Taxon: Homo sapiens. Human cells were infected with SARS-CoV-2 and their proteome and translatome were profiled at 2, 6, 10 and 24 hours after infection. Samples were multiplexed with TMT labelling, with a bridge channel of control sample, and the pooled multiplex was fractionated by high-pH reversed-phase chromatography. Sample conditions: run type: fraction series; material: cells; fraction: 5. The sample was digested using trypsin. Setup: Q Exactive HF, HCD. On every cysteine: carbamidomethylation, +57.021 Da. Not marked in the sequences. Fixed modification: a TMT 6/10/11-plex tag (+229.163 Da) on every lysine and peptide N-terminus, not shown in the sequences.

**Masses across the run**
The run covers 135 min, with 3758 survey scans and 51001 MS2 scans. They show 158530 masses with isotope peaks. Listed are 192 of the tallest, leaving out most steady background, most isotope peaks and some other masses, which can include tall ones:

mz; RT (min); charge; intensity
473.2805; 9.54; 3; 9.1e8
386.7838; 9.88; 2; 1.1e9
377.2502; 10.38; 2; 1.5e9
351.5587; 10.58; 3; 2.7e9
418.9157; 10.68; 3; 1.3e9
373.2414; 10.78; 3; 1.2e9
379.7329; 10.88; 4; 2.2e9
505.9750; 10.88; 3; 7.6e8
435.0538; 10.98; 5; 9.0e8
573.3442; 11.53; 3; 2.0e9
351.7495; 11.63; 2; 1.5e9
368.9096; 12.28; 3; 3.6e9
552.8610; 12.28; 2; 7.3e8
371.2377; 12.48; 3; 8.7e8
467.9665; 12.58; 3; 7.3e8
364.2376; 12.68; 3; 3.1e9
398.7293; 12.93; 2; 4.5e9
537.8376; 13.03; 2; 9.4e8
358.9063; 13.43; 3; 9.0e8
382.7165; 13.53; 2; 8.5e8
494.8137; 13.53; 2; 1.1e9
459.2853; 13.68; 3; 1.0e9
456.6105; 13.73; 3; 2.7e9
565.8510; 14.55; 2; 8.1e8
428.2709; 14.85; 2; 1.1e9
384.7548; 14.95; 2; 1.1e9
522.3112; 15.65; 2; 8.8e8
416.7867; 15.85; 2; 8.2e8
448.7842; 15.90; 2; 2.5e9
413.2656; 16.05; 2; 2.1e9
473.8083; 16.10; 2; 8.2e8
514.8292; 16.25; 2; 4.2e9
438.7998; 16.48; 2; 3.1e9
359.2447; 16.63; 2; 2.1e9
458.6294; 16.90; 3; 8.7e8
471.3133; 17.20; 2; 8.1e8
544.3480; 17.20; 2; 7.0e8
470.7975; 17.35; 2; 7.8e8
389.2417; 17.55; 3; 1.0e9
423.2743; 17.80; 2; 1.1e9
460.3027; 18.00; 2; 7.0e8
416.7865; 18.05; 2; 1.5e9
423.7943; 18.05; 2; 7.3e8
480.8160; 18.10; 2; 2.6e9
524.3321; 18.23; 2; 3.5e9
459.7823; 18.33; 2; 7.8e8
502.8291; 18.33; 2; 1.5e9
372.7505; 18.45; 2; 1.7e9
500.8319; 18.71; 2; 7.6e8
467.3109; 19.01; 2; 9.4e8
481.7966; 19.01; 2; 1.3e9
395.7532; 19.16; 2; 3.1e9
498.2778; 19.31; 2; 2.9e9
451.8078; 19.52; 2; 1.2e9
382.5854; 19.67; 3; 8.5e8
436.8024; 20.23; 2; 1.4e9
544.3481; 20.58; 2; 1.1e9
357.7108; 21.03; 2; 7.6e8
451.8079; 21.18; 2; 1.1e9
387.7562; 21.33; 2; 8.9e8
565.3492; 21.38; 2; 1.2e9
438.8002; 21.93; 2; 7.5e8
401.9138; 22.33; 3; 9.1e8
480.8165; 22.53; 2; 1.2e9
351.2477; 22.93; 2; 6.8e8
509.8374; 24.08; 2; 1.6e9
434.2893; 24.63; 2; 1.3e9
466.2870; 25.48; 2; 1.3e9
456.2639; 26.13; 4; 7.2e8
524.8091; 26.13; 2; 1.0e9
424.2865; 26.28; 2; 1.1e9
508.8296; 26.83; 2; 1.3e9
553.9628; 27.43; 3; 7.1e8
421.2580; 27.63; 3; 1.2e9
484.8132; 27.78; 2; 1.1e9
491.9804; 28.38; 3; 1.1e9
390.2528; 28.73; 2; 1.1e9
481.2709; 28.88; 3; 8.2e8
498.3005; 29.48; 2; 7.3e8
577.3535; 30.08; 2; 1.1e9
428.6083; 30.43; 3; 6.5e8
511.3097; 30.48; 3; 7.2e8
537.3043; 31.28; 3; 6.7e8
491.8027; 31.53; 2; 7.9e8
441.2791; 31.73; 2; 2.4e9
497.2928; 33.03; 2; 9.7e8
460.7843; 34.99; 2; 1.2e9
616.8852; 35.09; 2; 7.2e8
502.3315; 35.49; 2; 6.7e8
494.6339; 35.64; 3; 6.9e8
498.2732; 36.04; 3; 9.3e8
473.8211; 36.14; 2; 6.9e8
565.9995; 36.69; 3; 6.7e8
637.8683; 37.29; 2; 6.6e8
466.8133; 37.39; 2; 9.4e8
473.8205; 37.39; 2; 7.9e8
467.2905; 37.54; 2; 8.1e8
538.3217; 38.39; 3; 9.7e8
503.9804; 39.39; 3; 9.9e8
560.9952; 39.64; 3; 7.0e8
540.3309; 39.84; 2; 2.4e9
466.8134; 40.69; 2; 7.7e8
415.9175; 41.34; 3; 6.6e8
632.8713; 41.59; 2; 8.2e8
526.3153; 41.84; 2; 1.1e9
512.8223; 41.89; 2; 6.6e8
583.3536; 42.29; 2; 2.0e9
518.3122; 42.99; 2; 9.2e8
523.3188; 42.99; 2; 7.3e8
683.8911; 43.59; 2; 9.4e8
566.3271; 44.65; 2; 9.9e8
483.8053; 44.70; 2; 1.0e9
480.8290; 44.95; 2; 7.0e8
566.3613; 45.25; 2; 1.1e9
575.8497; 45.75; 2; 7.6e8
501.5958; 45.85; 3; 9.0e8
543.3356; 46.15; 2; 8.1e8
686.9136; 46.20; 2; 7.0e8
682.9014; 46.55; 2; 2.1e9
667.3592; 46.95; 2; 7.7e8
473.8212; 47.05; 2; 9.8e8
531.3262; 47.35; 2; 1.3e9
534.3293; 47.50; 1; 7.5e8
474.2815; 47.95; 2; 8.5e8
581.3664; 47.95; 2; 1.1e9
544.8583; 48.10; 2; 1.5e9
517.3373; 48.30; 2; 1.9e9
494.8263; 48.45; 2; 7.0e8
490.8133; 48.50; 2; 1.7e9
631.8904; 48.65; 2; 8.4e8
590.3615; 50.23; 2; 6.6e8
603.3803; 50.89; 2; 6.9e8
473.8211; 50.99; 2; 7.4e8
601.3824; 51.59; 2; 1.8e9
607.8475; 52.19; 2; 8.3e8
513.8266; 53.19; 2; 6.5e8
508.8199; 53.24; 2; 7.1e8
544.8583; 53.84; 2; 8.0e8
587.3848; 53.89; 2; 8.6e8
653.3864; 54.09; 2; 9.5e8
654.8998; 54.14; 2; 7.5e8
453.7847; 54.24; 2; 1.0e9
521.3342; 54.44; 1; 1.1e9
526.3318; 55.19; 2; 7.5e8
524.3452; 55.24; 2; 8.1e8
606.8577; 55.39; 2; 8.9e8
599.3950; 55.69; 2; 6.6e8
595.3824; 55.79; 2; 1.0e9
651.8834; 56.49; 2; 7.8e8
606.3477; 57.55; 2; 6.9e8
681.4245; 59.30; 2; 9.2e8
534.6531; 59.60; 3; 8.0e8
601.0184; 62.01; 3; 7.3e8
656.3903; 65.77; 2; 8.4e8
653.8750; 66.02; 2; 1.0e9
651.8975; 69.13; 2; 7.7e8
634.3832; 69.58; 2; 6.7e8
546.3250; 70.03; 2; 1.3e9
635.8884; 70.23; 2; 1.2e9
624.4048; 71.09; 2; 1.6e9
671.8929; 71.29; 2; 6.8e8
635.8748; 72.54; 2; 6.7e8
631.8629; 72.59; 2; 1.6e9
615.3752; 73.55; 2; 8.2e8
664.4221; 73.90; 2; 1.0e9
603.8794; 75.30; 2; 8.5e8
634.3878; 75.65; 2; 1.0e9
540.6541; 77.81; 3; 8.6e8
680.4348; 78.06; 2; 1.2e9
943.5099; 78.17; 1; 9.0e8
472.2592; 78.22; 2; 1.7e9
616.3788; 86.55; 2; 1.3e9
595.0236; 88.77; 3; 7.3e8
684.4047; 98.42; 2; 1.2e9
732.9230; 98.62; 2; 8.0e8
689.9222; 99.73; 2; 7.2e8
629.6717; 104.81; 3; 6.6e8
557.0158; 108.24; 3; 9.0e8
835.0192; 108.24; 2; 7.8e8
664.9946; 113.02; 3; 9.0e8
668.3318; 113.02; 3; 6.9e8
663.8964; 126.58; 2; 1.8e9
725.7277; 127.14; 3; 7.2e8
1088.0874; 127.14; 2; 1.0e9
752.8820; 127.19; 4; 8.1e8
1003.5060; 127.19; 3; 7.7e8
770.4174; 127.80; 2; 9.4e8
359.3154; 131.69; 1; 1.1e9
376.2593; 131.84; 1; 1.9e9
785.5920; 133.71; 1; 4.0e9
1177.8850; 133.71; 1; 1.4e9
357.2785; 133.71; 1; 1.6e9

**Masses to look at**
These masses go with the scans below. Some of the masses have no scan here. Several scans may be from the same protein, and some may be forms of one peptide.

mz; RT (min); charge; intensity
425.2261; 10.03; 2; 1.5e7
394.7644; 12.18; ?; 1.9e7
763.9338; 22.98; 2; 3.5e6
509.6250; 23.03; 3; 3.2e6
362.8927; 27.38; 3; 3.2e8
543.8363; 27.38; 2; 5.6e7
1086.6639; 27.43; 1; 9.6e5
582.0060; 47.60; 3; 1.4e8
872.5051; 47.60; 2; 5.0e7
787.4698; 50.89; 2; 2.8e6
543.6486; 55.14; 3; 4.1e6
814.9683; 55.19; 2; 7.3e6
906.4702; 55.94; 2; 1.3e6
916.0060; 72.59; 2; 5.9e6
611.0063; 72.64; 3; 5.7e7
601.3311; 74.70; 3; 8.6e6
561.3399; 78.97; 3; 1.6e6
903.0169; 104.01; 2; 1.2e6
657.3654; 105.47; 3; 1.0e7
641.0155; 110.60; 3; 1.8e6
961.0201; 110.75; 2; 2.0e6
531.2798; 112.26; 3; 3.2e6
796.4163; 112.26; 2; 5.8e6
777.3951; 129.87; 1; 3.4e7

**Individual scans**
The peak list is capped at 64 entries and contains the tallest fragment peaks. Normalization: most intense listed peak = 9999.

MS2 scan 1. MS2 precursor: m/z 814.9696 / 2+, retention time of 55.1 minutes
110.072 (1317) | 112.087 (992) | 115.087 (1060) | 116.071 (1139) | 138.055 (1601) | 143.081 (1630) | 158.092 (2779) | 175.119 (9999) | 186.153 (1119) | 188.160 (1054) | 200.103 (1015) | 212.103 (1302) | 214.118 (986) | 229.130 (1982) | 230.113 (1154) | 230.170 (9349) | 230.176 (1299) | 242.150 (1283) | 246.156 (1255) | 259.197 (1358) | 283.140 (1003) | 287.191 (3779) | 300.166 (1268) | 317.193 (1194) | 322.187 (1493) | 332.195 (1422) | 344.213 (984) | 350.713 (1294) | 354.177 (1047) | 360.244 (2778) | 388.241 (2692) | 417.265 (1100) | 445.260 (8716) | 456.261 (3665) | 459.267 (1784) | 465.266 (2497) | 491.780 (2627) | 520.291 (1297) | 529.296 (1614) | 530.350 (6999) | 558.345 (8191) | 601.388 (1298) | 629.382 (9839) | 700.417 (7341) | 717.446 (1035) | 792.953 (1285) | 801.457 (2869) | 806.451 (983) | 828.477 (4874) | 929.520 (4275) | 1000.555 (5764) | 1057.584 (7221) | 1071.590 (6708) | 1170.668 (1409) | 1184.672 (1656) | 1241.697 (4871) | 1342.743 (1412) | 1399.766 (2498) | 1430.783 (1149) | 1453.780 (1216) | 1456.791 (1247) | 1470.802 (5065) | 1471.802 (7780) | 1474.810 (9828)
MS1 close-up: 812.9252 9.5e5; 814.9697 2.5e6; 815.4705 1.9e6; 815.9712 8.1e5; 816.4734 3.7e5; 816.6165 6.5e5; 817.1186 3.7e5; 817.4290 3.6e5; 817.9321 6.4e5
Assignments:
112.087 immonium R-17
115.087 int. AA-28
143.081 int. AA
158.092 y1-17
175.119 y1
200.103 int. AQ
212.103 int. QT-18
214.118 int. AAA
229.130 y2-17
230.113 int. QT
230.170 intact tag
242.150 int. GIA
246.156 y2
259.197 a1
287.191 b1
300.166 y3-17
317.193 y3
360.244 a2
388.241 b2
417.265 a3
445.260 b3
456.261 y10-18^2+
459.267 y5
465.266 y10^2+
491.780 y11-18^2+
530.350 a4
558.345 b4
601.388 a5
629.382 b5
700.417 b6
801.457 y9
806.451 precursor-17^2+
828.477 b7
929.520 b8
1000.555 b9
1057.584 b10
1071.590 y12
1170.668 b11
1184.672 y13
1241.697 b12
1342.743 y15
Match: GTGIAAQTAGIAAAAR
Certainty: 0.99
Protein: Small ribosomal subunit protein uS11m (MRPS11, P82912)

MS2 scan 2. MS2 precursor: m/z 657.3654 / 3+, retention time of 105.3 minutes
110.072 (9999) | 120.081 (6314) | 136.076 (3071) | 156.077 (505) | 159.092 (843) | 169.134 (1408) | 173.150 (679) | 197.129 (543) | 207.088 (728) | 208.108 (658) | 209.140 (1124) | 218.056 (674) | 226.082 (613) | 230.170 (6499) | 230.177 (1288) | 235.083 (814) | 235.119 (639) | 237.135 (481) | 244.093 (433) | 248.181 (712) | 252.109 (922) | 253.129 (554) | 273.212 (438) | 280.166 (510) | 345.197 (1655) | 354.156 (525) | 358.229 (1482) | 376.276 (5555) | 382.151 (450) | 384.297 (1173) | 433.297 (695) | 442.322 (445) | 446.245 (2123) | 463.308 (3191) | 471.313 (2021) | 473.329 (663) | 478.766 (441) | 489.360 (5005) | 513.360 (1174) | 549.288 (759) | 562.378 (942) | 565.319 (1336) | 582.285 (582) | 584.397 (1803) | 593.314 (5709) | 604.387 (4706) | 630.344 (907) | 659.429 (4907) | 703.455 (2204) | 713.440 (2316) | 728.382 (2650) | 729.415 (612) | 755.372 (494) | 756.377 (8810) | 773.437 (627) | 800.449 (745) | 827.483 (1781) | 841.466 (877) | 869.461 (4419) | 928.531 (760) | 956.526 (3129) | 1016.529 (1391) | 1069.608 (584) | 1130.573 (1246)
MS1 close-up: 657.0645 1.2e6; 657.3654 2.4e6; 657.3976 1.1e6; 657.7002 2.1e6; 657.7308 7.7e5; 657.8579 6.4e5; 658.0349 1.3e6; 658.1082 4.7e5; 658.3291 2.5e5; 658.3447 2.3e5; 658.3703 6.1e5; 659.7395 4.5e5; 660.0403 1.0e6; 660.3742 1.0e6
Assignments:
110.072 immonium H
120.081 immonium F
136.076 immonium Y
209.140 int. HV-28
230.170 intact tag
237.135 int. HV
252.109 int. NH
345.197 b1
376.276 y1
446.245 b2
489.360 y2
565.319 a3
593.314 b3
604.387 y3
703.455 y4
728.382 a4
756.377 b4
841.466 a5
869.461 b5
1016.529 b6
1130.573 b7
Match: DTFYIFNHVDIK
Certainty: 0.99
Protein: Transmembrane 9 superfamily member 2 (TM9SF2, Q99805)
Likely also present: QILENELQIPVSK/3 at m/z 657.06, with y2 463.308, b2 471.313, y3 562.378, b3 584.397, y4 659.429, b4 713.440, b5 827.483, b6 956.526, b7 1069.608

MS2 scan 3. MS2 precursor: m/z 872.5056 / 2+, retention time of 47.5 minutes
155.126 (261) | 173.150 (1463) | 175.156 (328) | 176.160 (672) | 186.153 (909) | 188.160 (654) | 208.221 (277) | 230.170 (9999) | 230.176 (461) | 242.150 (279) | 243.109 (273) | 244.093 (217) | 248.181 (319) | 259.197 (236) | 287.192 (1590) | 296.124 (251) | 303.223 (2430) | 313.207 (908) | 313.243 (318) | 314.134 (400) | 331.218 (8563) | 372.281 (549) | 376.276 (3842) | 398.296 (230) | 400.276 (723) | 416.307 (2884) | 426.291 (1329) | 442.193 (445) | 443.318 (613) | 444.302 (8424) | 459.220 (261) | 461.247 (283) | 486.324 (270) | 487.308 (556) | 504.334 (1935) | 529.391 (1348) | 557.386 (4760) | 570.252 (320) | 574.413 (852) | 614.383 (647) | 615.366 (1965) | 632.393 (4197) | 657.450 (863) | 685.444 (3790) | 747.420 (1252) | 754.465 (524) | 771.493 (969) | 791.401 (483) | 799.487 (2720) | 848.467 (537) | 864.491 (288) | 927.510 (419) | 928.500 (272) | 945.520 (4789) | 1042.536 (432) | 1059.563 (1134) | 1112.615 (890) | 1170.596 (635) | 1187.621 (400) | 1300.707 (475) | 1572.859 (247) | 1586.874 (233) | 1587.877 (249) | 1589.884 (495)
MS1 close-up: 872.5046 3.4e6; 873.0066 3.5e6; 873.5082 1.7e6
Assignments:
230.170 intact tag
242.150 int. IQ
243.109 int. QN
244.093 int. DQ
296.124 int. PTD-18
303.223 a1
314.134 int. PTD
331.218 b1
376.276 y1
416.307 a2
426.291 b2-18
442.193 int. PTDQ
444.302 b2
486.324 y2-18
487.308 y2-17
504.334 y2
529.391 a3
557.386 b3
570.252 int. PTDQQ
614.383 y3-18
615.366 y3-17
632.393 y3
657.450 a4
685.444 b4
747.420 y4
771.493 a5
799.487 b5
848.467 y5
927.510 y6-18
928.500 y6-17
945.520 y6
1042.536 y7-17
1059.563 y7
1112.615 b8
1170.596 y8-17
1187.621 y8
1300.707 y9
Match: TIIQNPTDQQK
Certainty: 0.99
Protein: Proliferation-associated protein 2G4 (PA2G4, Q9UQ80)

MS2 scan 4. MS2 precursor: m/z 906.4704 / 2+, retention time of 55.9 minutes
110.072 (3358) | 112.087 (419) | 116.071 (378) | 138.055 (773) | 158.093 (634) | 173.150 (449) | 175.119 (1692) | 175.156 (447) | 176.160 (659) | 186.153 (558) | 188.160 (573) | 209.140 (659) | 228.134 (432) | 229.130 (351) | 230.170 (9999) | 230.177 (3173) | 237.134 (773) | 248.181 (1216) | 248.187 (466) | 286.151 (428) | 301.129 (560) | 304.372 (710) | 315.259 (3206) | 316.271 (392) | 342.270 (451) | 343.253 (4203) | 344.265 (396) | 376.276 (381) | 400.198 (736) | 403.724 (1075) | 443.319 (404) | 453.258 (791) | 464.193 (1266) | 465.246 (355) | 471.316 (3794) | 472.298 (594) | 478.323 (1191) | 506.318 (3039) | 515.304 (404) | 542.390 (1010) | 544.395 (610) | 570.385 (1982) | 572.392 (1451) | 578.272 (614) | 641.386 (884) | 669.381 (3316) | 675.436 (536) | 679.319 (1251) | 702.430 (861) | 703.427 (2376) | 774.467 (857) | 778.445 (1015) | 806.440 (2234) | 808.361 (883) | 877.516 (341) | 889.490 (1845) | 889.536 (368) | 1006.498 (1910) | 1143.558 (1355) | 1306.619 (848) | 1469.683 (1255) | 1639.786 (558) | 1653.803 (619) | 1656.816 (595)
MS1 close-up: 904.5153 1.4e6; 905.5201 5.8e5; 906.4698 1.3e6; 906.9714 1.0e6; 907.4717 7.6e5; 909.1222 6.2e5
Assignments:
110.072 immonium H
112.087 immonium R-17
158.093 y1-17
175.119 y1
209.140 int. HV-28
229.130 y2-17
230.170 intact tag
237.134 int. HV
286.151 y3-17
301.129 int. YH
315.259 a1
343.253 b1
400.198 int. YHV
464.193 int. YYH
465.246 int. HVVE
478.323 a2
506.318 b2
578.272 y6
641.386 a3
669.381 b3
679.319 y7
778.445 a4
806.440 b4
808.361 y8
1006.498 y10
1143.558 y11
1306.619 y12
1469.683 y13
Match: IYYHVVETGSMGAR
Certainty: 0.99
Protein: Transmembrane 9 superfamily member 2 (TM9SF2, Q99805)

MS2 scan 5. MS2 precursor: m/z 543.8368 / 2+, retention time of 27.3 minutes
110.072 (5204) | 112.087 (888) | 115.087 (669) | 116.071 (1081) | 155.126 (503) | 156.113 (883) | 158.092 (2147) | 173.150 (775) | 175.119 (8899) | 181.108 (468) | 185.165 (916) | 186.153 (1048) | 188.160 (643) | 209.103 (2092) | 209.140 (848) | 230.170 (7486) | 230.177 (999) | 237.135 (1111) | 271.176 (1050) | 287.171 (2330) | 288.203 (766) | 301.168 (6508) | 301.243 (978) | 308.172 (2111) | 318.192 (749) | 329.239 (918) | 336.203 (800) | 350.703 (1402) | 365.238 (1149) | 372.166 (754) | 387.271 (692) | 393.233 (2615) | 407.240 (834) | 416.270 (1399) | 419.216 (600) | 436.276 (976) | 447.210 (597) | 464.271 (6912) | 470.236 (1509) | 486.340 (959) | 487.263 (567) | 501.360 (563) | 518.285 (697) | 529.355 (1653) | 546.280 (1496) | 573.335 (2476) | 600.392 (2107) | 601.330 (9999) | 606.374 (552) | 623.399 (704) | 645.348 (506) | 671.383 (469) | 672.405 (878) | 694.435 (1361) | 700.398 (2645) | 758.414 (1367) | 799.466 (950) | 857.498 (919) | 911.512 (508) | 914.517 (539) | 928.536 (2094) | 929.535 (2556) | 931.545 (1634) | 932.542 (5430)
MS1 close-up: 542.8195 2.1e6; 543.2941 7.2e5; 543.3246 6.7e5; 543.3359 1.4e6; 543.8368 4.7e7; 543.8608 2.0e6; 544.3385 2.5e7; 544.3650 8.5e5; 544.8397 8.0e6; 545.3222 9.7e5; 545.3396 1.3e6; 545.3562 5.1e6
Assignments:
110.072 immonium H
112.087 immonium R-17
158.092 y1-17
175.119 y1
181.108 int. AH-28
209.103 int. AH
209.140 int. HV-28
230.170 intact tag
237.135 int. HV
271.176 y2-17
288.203 y2
308.172 int. AHV
336.203 int. HVV
350.703 b4^2+
365.238 a1
387.271 y3
393.233 b1
407.240 int. AHVV
436.276 a2
464.271 b2
486.340 y4
573.335 a3
601.330 b3
606.374 y5-17
623.399 y5
672.405 a4
694.435 y6
700.398 b4
799.466 b5
Match: YAHVVLR
Certainty: 0.99
Protein: Small ribosomal subunit protein uS13 (RPS18, P62269)

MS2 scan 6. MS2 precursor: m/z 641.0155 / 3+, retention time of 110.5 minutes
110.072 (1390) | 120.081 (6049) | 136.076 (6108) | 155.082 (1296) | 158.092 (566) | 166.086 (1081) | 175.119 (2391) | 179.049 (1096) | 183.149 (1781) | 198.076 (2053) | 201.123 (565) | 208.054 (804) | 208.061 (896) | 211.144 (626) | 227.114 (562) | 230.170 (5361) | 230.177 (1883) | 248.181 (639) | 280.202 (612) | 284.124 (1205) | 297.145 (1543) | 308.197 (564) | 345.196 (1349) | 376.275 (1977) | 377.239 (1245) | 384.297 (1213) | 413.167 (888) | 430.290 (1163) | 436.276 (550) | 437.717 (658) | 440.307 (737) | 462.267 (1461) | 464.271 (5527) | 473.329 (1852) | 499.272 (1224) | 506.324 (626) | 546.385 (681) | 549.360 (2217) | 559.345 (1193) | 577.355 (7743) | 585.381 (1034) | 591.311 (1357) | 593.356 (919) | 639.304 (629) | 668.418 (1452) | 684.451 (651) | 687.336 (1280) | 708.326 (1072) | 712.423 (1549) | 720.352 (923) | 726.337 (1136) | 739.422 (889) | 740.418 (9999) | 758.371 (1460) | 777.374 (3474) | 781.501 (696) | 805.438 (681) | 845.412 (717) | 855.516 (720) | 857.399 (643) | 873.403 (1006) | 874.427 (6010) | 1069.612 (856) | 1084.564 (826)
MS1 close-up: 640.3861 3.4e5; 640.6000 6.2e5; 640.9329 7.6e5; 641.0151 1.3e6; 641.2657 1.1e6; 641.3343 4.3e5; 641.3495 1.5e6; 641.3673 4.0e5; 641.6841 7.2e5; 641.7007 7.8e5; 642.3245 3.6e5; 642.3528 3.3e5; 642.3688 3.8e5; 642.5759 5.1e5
Assignments:
120.081 immonium F
136.076 immonium Y
155.082 int. PG
158.092 y1-17
175.119 y1
183.149 int. PI-28
201.123 int. SI
211.144 int. PI
230.170 intact tag
284.124 int. PGE
308.197 int. PPI
377.239 b1
413.167 int. PGEE
436.276 a2
437.717 y8^2+
462.267 y4
464.271 b2
549.360 a3
559.345 b3-18
577.355 b3
591.311 y5
712.423 a4
720.352 y6
740.418 b4
777.374 y7
857.399 y8-17
874.427 y8
1084.564 y10
Match: FSIYPPIPGEESSLR
Certainty: 0.99
Protein: Small ribosomal subunit protein uS11m (MRPS11, P82912)

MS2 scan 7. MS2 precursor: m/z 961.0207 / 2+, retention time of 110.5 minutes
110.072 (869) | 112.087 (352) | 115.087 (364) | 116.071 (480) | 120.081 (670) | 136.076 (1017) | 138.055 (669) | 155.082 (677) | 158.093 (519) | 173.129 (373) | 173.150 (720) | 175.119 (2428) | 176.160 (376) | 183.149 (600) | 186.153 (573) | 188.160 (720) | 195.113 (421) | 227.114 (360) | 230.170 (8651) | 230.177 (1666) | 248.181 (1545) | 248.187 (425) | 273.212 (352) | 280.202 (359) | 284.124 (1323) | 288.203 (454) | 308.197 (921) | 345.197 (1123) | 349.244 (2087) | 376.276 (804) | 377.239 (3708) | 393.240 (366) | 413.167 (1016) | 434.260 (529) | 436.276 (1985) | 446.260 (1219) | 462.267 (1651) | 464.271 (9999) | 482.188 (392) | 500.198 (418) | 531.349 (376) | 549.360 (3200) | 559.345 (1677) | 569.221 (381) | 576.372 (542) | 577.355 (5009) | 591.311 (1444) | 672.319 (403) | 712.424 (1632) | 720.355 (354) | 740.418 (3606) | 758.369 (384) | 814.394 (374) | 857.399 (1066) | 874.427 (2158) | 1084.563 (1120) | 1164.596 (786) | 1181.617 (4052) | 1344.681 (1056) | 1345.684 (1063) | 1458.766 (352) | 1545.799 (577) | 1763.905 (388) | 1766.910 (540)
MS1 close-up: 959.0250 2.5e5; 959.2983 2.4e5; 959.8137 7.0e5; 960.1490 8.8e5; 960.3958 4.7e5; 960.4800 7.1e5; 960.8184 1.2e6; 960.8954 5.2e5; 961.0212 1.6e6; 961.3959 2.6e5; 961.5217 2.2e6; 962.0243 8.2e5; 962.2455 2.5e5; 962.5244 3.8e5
The same neutral mass as scan 6, in a different charge state and at about the same time. The peaks in common include that scan's b3, b4, y1, y4, y5, y6, y8 and y10.
Assignments:
112.087 immonium R-17
120.081 immonium F
136.076 immonium Y
155.082 int. PG
158.093 y1-17
175.119 y1
195.113 int. PP
230.170 intact tag
284.124 int. PGE
288.203 y2
308.197 int. PPI
349.244 a1
377.239 b1
413.167 int. PGEE
436.276 a2
446.260 b2-18
462.267 y4
464.271 b2
500.198 int. PGEES
549.360 a3
559.345 b3-18
577.355 b3
591.311 y5
712.424 a4
720.355 y6
740.418 b4
857.399 y8-17
874.427 y8
1084.563 y10
1164.596 y11-17
1181.617 y11
1344.681 y12
1345.684 y12 isotope
Match: FSIYPPIPGEESSLR
Certainty: 0.99
Protein: Small ribosomal subunit protein uS11m (MRPS11, P82912)

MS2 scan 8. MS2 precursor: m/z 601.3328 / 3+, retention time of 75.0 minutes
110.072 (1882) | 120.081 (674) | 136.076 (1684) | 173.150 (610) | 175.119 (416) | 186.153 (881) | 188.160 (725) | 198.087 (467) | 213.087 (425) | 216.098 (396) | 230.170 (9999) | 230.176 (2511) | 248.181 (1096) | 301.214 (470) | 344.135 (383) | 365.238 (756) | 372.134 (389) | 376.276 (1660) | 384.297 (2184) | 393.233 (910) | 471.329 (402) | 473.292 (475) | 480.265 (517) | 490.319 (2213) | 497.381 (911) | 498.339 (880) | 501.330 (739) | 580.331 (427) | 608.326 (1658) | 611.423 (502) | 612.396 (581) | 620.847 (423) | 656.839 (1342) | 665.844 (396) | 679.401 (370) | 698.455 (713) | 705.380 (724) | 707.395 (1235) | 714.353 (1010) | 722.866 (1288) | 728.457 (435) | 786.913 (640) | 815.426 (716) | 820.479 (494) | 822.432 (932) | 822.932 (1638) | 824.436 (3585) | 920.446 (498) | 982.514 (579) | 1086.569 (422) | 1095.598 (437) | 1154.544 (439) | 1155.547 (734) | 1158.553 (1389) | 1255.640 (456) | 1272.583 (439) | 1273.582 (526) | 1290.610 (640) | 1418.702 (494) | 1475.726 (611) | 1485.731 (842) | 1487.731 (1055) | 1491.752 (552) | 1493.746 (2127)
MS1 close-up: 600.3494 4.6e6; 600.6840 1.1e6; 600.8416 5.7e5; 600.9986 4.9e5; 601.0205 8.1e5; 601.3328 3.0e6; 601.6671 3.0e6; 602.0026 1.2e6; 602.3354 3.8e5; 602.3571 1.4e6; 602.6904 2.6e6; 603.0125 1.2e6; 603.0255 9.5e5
Assignments:
136.076 immonium Y
230.170 intact tag
365.238 a1
376.276 y1
393.233 b1
473.292 y2-17
480.265 b2
490.319 y2
580.331 a3
608.326 b3
679.401 a4
705.380 y11^2+
707.395 b4
820.479 b5
982.514 y7
1095.598 y8
Match: YSQVLANGLDNK with a sodium ion in place of a proton (+21.982 Da); the site is not settled
Certainty: 0.90
Protein: Small ribosomal subunit protein uS13 (RPS18, P62269)

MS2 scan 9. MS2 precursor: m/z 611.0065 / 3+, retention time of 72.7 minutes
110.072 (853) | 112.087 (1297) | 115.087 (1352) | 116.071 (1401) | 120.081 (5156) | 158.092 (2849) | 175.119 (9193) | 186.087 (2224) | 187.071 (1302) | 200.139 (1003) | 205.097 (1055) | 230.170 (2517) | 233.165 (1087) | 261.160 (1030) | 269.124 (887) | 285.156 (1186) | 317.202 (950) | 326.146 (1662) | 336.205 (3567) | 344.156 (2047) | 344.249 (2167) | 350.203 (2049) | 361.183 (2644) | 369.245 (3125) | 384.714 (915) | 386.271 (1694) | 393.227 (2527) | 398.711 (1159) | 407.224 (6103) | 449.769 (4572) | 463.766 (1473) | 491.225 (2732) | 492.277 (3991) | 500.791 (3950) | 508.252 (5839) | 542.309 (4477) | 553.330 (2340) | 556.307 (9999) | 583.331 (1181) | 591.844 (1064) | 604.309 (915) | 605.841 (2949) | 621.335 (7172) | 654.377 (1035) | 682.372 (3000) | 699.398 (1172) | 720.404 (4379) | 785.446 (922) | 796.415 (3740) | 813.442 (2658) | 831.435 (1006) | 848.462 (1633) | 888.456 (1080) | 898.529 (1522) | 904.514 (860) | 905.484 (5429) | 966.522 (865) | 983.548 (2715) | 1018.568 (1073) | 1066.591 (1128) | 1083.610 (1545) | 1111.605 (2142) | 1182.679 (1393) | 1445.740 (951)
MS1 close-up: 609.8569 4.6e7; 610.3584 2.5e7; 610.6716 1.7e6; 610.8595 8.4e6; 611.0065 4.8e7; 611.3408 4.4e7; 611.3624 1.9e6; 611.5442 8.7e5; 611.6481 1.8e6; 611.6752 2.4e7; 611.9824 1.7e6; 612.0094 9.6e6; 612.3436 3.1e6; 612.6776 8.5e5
Assignments:
112.087 immonium R-17
120.081 immonium F
158.092 y1-17
175.119 y1
186.087 int. GQ
187.071 int. GE
205.097 int. FG
230.170 intact tag
233.165 int. LF-28
261.160 int. LF
285.156 int. NLG
344.156 y3-17
350.203 b4^2+
361.183 y3
386.271 b1
398.711 b5-17^2+
407.224 b5^2+
463.766 b6^2+
491.225 y4-17
492.277 b7^2+
508.252 y4
553.330 b3-17
556.307 b8^2+
604.309 y5-17
605.841 b9^2+
621.335 y5
682.372 b4-17
699.398 b4
720.404 y6
785.446 a5
796.415 b5-17
813.442 b5
831.435 y7-17
848.462 y7
888.456 y8-17
905.484 y8
966.522 b7-17
983.548 b7
1018.568 y9
1083.610 a8
1111.605 b8
1445.740 y13
Match: RPSENLGQVLFGER
Certainty: 0.99
Protein: Transmembrane 9 superfamily member 2 (TM9SF2, Q99805)

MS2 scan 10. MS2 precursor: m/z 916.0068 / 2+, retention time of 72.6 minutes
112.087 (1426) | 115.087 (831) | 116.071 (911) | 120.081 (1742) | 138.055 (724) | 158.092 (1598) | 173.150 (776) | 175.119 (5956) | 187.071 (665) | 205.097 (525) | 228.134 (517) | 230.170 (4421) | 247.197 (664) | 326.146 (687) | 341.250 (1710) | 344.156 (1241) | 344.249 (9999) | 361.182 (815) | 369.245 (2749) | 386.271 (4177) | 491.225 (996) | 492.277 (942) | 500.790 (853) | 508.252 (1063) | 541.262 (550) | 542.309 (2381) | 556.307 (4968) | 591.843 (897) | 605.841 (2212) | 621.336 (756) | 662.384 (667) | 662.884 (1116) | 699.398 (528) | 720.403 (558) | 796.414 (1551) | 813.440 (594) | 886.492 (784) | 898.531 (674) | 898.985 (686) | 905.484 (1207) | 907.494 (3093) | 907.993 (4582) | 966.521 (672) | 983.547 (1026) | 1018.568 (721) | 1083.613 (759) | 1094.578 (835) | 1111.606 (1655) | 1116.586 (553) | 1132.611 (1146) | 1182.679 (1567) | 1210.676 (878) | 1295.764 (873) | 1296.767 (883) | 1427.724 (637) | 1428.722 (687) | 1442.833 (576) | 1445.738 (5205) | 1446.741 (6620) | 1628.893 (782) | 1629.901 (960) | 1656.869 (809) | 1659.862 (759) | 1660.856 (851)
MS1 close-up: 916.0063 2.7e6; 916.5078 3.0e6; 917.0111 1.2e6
The same neutral mass as scan 9, in a different charge state and at about the same time. Shared peaks include that scan's y1, y3, y4, y5, y6, y8, y9 and y13.
Assignments:
112.087 immonium R-17
120.081 immonium F
158.092 y1-17
175.119 y1
187.071 int. GE
205.097 int. FG
228.134 int. NL
230.170 intact tag
344.156 y3-17
361.182 y3
386.271 b1
491.225 y4-17
492.277 b7^2+
508.252 y4
541.262 int. PSENL
556.307 b8^2+
605.841 b9^2+
621.336 y5
662.384 b10^2+
699.398 b4
720.403 y6
796.414 b5-17
813.440 b5
905.484 y8
907.494 precursor-17^2+
907.993 precursor-17^2+ isotope
966.521 b7-17
983.547 b7
1018.568 y9
1083.613 a8
1094.578 b8-17
1111.606 b8
1132.611 y10
1182.679 a9
1210.676 b9
1427.724 y13-18
1428.722 y13-17
1445.738 y13
1446.741 y13 isotope
Match: RPSENLGQVLFGER
Certainty: 0.99
Protein: Transmembrane 9 superfamily member 2 (TM9SF2, Q99805)

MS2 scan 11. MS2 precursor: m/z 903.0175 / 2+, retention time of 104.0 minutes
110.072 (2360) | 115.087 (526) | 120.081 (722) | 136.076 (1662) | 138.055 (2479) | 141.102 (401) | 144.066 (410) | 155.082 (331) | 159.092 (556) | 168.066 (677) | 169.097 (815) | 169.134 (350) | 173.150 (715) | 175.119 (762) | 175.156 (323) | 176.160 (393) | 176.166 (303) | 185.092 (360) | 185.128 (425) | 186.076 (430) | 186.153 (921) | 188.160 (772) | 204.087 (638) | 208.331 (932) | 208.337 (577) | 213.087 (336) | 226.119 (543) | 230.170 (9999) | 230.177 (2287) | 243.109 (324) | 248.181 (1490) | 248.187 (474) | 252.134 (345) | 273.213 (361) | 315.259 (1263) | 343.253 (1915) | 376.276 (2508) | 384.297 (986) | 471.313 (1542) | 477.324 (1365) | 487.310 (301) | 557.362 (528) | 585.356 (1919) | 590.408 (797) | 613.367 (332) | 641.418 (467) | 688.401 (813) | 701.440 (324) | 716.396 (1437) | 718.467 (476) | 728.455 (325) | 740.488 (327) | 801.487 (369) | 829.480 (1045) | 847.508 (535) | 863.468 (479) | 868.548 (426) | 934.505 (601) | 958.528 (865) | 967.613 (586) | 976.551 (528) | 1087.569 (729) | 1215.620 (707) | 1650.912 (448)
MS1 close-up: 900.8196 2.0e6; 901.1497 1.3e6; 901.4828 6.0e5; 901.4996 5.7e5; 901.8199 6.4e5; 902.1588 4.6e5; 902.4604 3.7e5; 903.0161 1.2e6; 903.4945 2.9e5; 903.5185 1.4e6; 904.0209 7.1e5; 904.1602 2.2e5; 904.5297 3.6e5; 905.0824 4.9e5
Assignments:
230.170 intact tag
315.259 a1
343.253 b1
376.276 y1
471.313 b2
477.324 y2
557.362 a3
585.356 b3
590.408 y3
688.401 a4
701.440 y4-17
716.396 b4
718.467 y4
801.487 a5
829.480 b5
847.508 y5
958.528 b6
976.551 y6
1087.569 b7
1215.620 b8
Match: LQNMLEEQLTK
Certainty: 0.99
Protein: GRIP1-associated protein 1 (GRIPAP1, Q4V328)

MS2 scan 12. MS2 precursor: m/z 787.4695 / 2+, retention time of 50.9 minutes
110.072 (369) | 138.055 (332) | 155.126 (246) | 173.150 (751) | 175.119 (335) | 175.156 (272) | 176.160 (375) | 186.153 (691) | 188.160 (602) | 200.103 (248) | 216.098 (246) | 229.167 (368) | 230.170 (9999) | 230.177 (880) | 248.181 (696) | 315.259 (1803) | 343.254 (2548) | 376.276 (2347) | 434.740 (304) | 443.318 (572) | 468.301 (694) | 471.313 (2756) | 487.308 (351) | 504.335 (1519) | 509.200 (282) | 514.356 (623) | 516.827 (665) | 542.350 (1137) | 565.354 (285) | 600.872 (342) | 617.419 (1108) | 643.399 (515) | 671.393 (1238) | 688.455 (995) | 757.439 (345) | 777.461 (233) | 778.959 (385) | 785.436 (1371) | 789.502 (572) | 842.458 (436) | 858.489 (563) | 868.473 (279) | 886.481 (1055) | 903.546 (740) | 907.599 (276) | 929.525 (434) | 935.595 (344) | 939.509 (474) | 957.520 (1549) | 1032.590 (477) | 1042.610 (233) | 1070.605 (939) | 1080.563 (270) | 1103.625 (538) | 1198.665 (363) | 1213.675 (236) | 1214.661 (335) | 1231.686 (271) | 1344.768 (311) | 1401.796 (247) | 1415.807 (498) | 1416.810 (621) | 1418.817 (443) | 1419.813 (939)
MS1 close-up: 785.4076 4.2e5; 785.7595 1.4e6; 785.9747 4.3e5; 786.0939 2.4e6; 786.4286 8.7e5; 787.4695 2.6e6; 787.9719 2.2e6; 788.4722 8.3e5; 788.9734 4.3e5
Assignments:
200.103 int. QA
216.098 int. NT
230.170 intact tag
315.259 a1
343.254 b1
376.276 y1
443.318 a2
471.313 b2
487.308 y2-17
504.335 y2
514.356 a3
542.350 b3
617.419 y3
643.399 a4
671.393 b4
688.455 y4
757.439 a5
778.959 precursor-17^2+
785.436 b5
789.502 y5
858.489 a6
868.473 b6-18
886.481 b6
903.546 y6
929.525 a7
939.509 b7-18
957.520 b7
1032.590 y7
1042.610 a8
1070.605 b8
1103.625 y8
1198.665 b9
1213.675 y9-18
1214.661 y9-17
1231.686 y9
Match: LQAENTALQK
Certainty: 0.99
Protein: GRIP1-associated protein 1 (GRIPAP1, Q4V328)

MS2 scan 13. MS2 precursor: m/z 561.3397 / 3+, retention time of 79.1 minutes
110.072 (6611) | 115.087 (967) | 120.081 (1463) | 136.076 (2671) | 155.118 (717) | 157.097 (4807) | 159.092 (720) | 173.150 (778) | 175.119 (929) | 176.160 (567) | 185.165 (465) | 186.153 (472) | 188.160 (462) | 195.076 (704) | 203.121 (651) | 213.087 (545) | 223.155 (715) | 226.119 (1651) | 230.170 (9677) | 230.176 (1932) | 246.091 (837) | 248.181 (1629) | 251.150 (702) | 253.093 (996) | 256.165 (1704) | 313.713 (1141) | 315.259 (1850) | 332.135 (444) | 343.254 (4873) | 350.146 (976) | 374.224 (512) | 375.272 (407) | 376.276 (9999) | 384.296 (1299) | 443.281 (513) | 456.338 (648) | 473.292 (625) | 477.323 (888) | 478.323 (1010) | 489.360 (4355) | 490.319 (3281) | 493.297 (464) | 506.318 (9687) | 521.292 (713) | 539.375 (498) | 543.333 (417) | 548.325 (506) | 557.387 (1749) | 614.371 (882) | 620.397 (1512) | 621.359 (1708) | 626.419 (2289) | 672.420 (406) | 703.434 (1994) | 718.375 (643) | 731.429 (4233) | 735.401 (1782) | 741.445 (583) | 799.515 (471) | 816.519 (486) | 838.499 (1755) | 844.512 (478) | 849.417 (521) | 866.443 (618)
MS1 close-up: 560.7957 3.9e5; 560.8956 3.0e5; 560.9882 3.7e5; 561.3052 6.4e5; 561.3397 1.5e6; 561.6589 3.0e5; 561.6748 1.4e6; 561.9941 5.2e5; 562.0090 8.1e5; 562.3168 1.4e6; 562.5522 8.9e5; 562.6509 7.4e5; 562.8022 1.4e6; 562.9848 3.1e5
Assignments:
110.072 immonium H
136.076 immonium Y
213.087 int. PD
223.155 int. HL-28
226.119 int. PQ
230.170 intact tag
251.150 int. HL
253.093 int. DH
313.713 y3^2+
315.259 a1
343.254 b1
350.146 int. PDH
376.276 y1
478.323 a2
489.360 y2
506.318 b2
626.419 y3
703.434 a4
731.429 b4
741.445 y4
816.519 a5
838.499 y5
844.512 b5
Match: IYPQIPDHLK
Certainty: 0.99
Protein: Squalene monooxygenase (SQLE, Q14534)

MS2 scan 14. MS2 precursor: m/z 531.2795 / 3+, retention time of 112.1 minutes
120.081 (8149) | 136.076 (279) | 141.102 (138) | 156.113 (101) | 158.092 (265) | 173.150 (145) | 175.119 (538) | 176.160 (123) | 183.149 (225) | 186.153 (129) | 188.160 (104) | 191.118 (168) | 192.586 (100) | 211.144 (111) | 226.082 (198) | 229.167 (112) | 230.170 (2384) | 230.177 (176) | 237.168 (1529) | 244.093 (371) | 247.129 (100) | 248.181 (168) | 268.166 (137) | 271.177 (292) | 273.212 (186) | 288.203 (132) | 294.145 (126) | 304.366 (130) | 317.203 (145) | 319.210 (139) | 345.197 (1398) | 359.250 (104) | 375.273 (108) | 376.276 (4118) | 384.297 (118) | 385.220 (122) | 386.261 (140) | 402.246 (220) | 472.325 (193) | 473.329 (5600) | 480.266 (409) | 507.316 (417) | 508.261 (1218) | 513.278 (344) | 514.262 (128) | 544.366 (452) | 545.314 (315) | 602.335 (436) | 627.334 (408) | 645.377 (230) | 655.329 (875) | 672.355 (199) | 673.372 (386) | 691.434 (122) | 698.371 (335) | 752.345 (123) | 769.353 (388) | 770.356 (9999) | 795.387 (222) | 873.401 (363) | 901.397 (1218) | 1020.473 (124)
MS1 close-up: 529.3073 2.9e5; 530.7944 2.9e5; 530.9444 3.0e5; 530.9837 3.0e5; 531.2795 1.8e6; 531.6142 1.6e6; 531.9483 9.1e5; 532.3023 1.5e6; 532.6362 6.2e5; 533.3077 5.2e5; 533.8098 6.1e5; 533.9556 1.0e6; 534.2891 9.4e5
Assignments:
120.081 immonium F
136.076 immonium Y
230.170 intact tag
237.168 y2^2+
317.203 a1
345.197 b1
359.250 y1-17
376.276 y1
473.329 y2
480.266 a2
508.261 b2
544.366 y3
627.334 a3
655.329 b3
691.434 y4
752.345 b4-18
770.356 b4
873.401 a5
901.397 b5
Match: DYFDMFAPK
Certainty: 0.99
Protein: Paxillin (PXN, P49023)

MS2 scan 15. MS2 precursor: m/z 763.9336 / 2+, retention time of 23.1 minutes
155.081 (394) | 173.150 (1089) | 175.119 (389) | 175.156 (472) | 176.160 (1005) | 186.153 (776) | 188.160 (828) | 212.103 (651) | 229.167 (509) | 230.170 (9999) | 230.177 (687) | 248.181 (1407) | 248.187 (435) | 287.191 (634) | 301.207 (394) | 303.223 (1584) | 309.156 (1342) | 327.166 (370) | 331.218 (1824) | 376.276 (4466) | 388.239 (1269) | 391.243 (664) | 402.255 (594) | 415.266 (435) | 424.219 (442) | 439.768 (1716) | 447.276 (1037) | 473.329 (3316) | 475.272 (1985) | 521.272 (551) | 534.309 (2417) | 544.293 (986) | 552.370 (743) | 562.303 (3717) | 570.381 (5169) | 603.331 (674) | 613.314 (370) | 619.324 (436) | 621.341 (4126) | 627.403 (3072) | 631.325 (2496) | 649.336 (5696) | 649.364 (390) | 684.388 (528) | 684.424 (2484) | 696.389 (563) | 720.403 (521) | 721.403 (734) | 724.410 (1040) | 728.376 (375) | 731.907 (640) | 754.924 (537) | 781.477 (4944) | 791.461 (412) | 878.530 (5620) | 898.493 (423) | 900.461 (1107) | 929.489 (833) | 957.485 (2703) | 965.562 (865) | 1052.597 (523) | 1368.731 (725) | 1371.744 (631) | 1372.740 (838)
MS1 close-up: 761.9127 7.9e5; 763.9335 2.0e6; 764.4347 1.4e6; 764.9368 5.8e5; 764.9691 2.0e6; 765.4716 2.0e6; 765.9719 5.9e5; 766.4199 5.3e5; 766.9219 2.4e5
Assignments:
155.081 int. PG
212.103 int. PGG
230.170 intact tag
303.223 a1
309.156 int. PPGG
331.218 b1
376.276 y1
388.239 b2
391.243 y6^2+
439.768 y7^2+
447.276 a3
473.329 y2
475.272 b3
534.309 a4
544.293 b4-18
552.370 y3-18
562.303 b4
570.381 y3
621.341 a5
627.403 y4
631.325 b5-18
649.336 b5
684.424 y5
728.376 b6-18
754.924 precursor-18^2+
781.477 y6
878.530 y7
900.461 b8
929.489 a9
957.485 b9
965.562 y8
1052.597 y9
Match: TGSSSPPGGPPK
Certainty: 0.99
Protein: Paxillin (PXN, P49023)

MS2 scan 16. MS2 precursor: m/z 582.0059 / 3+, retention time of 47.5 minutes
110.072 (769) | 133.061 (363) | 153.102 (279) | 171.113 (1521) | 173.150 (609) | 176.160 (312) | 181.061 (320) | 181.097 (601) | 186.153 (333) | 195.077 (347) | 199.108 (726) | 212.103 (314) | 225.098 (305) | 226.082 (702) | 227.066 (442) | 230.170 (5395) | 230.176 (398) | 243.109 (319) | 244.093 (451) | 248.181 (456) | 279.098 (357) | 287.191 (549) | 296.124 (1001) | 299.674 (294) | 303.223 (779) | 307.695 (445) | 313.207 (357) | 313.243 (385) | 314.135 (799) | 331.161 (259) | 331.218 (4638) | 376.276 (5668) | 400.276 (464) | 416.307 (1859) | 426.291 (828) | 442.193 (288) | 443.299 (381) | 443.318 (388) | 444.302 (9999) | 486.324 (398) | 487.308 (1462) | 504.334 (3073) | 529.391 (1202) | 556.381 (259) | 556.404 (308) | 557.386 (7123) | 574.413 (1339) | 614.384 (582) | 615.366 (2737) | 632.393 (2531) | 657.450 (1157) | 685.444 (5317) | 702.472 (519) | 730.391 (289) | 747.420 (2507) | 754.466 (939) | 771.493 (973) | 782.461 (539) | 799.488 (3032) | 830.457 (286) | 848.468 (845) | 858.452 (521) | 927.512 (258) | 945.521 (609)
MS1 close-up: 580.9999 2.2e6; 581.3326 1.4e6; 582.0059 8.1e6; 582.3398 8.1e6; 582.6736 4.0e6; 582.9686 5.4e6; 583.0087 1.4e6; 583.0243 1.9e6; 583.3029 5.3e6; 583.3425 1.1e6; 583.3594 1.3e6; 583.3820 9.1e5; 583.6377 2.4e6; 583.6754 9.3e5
The same neutral mass as scan 3, at another charge and at about the same time. Recurring here: scan 3's b4, b5, y1, y2, y3, y4, y5 and y6.
Assignments:
171.113 int. PT-28
181.097 int. PT-18
199.108 int. PT
212.103 int. NP
230.170 intact tag
243.109 int. QN
244.093 int. DQ
296.124 int. PTD-18
303.223 a1
314.135 int. PTD
331.218 b1
376.276 y1
416.307 a2
426.291 b2-18
442.193 int. PTDQ
444.302 b2
486.324 y2-18
487.308 y2-17
504.334 y2
529.391 a3
557.386 b3
614.384 y3-18
615.366 y3-17
632.393 y3
657.450 a4
685.444 b4
730.391 y4-17
747.420 y4
771.493 a5
782.461 b5-17
799.488 b5
830.457 y5-18
848.468 y5
927.512 y6-18
945.521 y6
Match: TIIQNPTDQQK
Certainty: 0.99
Protein: Proliferation-associated protein 2G4 (PA2G4, Q9UQ80)

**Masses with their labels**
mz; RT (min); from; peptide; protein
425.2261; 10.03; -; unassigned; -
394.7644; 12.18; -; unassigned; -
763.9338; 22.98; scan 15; TGSSSPPGGPPK; PXN
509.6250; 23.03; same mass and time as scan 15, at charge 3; TGSSSPPGGPPK; PXN
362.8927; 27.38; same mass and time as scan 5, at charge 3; YAHVVLR; RPS18
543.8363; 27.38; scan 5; YAHVVLR; RPS18
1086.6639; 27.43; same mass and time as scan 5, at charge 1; YAHVVLR; RPS18
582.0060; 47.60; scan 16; TIIQNPTDQQK; PA2G4
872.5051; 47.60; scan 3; TIIQNPTDQQK; PA2G4
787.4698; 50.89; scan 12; LQAENTALQK; GRIPAP1
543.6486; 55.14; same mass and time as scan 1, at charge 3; GTGIAAQTAGIAAAAR; MRPS11
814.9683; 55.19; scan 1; GTGIAAQTAGIAAAAR; MRPS11
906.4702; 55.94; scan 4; IYYHVVETGSMGAR; TM9SF2
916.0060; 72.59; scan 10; RPSENLGQVLFGER; TM9SF2
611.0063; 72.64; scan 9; RPSENLGQVLFGER; TM9SF2
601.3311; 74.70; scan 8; YSQVLANGLDNK + a sodium ion in place of a proton (+21.982 Da) (site open); RPS18
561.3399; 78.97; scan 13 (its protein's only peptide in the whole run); IYPQIPDHLK; SQLE (rests on one peptide)
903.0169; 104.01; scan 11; LQNMLEEQLTK; GRIPAP1
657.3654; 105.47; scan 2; DTFYIFNHVDIK; TM9SF2
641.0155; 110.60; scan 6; FSIYPPIPGEESSLR; MRPS11
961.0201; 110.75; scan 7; FSIYPPIPGEESSLR; MRPS11
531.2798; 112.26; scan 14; DYFDMFAPK; PXN
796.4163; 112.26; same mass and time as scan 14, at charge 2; DYFDMFAPK; PXN
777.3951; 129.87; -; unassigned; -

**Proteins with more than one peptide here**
- Scans 1, 6 and 7: 2 peptides of Small ribosomal subunit protein uS11m (MRPS11, P82912). These scans cover residues 60-74 and 123-138 of its 194 residues.
- Scans 2, 4, 9 and 10: 3 peptides of Transmembrane 9 superfamily member 2 (TM9SF2, Q99805). These scans cover residues 91-104 and 204-229 of its 663 residues.
- Scans 5 and 8: 2 peptides of Small ribosomal subunit protein uS13 (RPS18, P62269). These scans cover residues 40-46 and 95-106 of its 152 residues.
- Scans 11 and 12: 2 peptides of GRIP1-associated protein 1 (GRIPAP1, Q4V328). These scans cover residues 140-149 and 795-805 of its 841 residues.
- Scans 14 and 15: 2 peptides of Paxillin (PXN, P49023). These scans cover residues 318-329 and 467-475 of its 591 residues.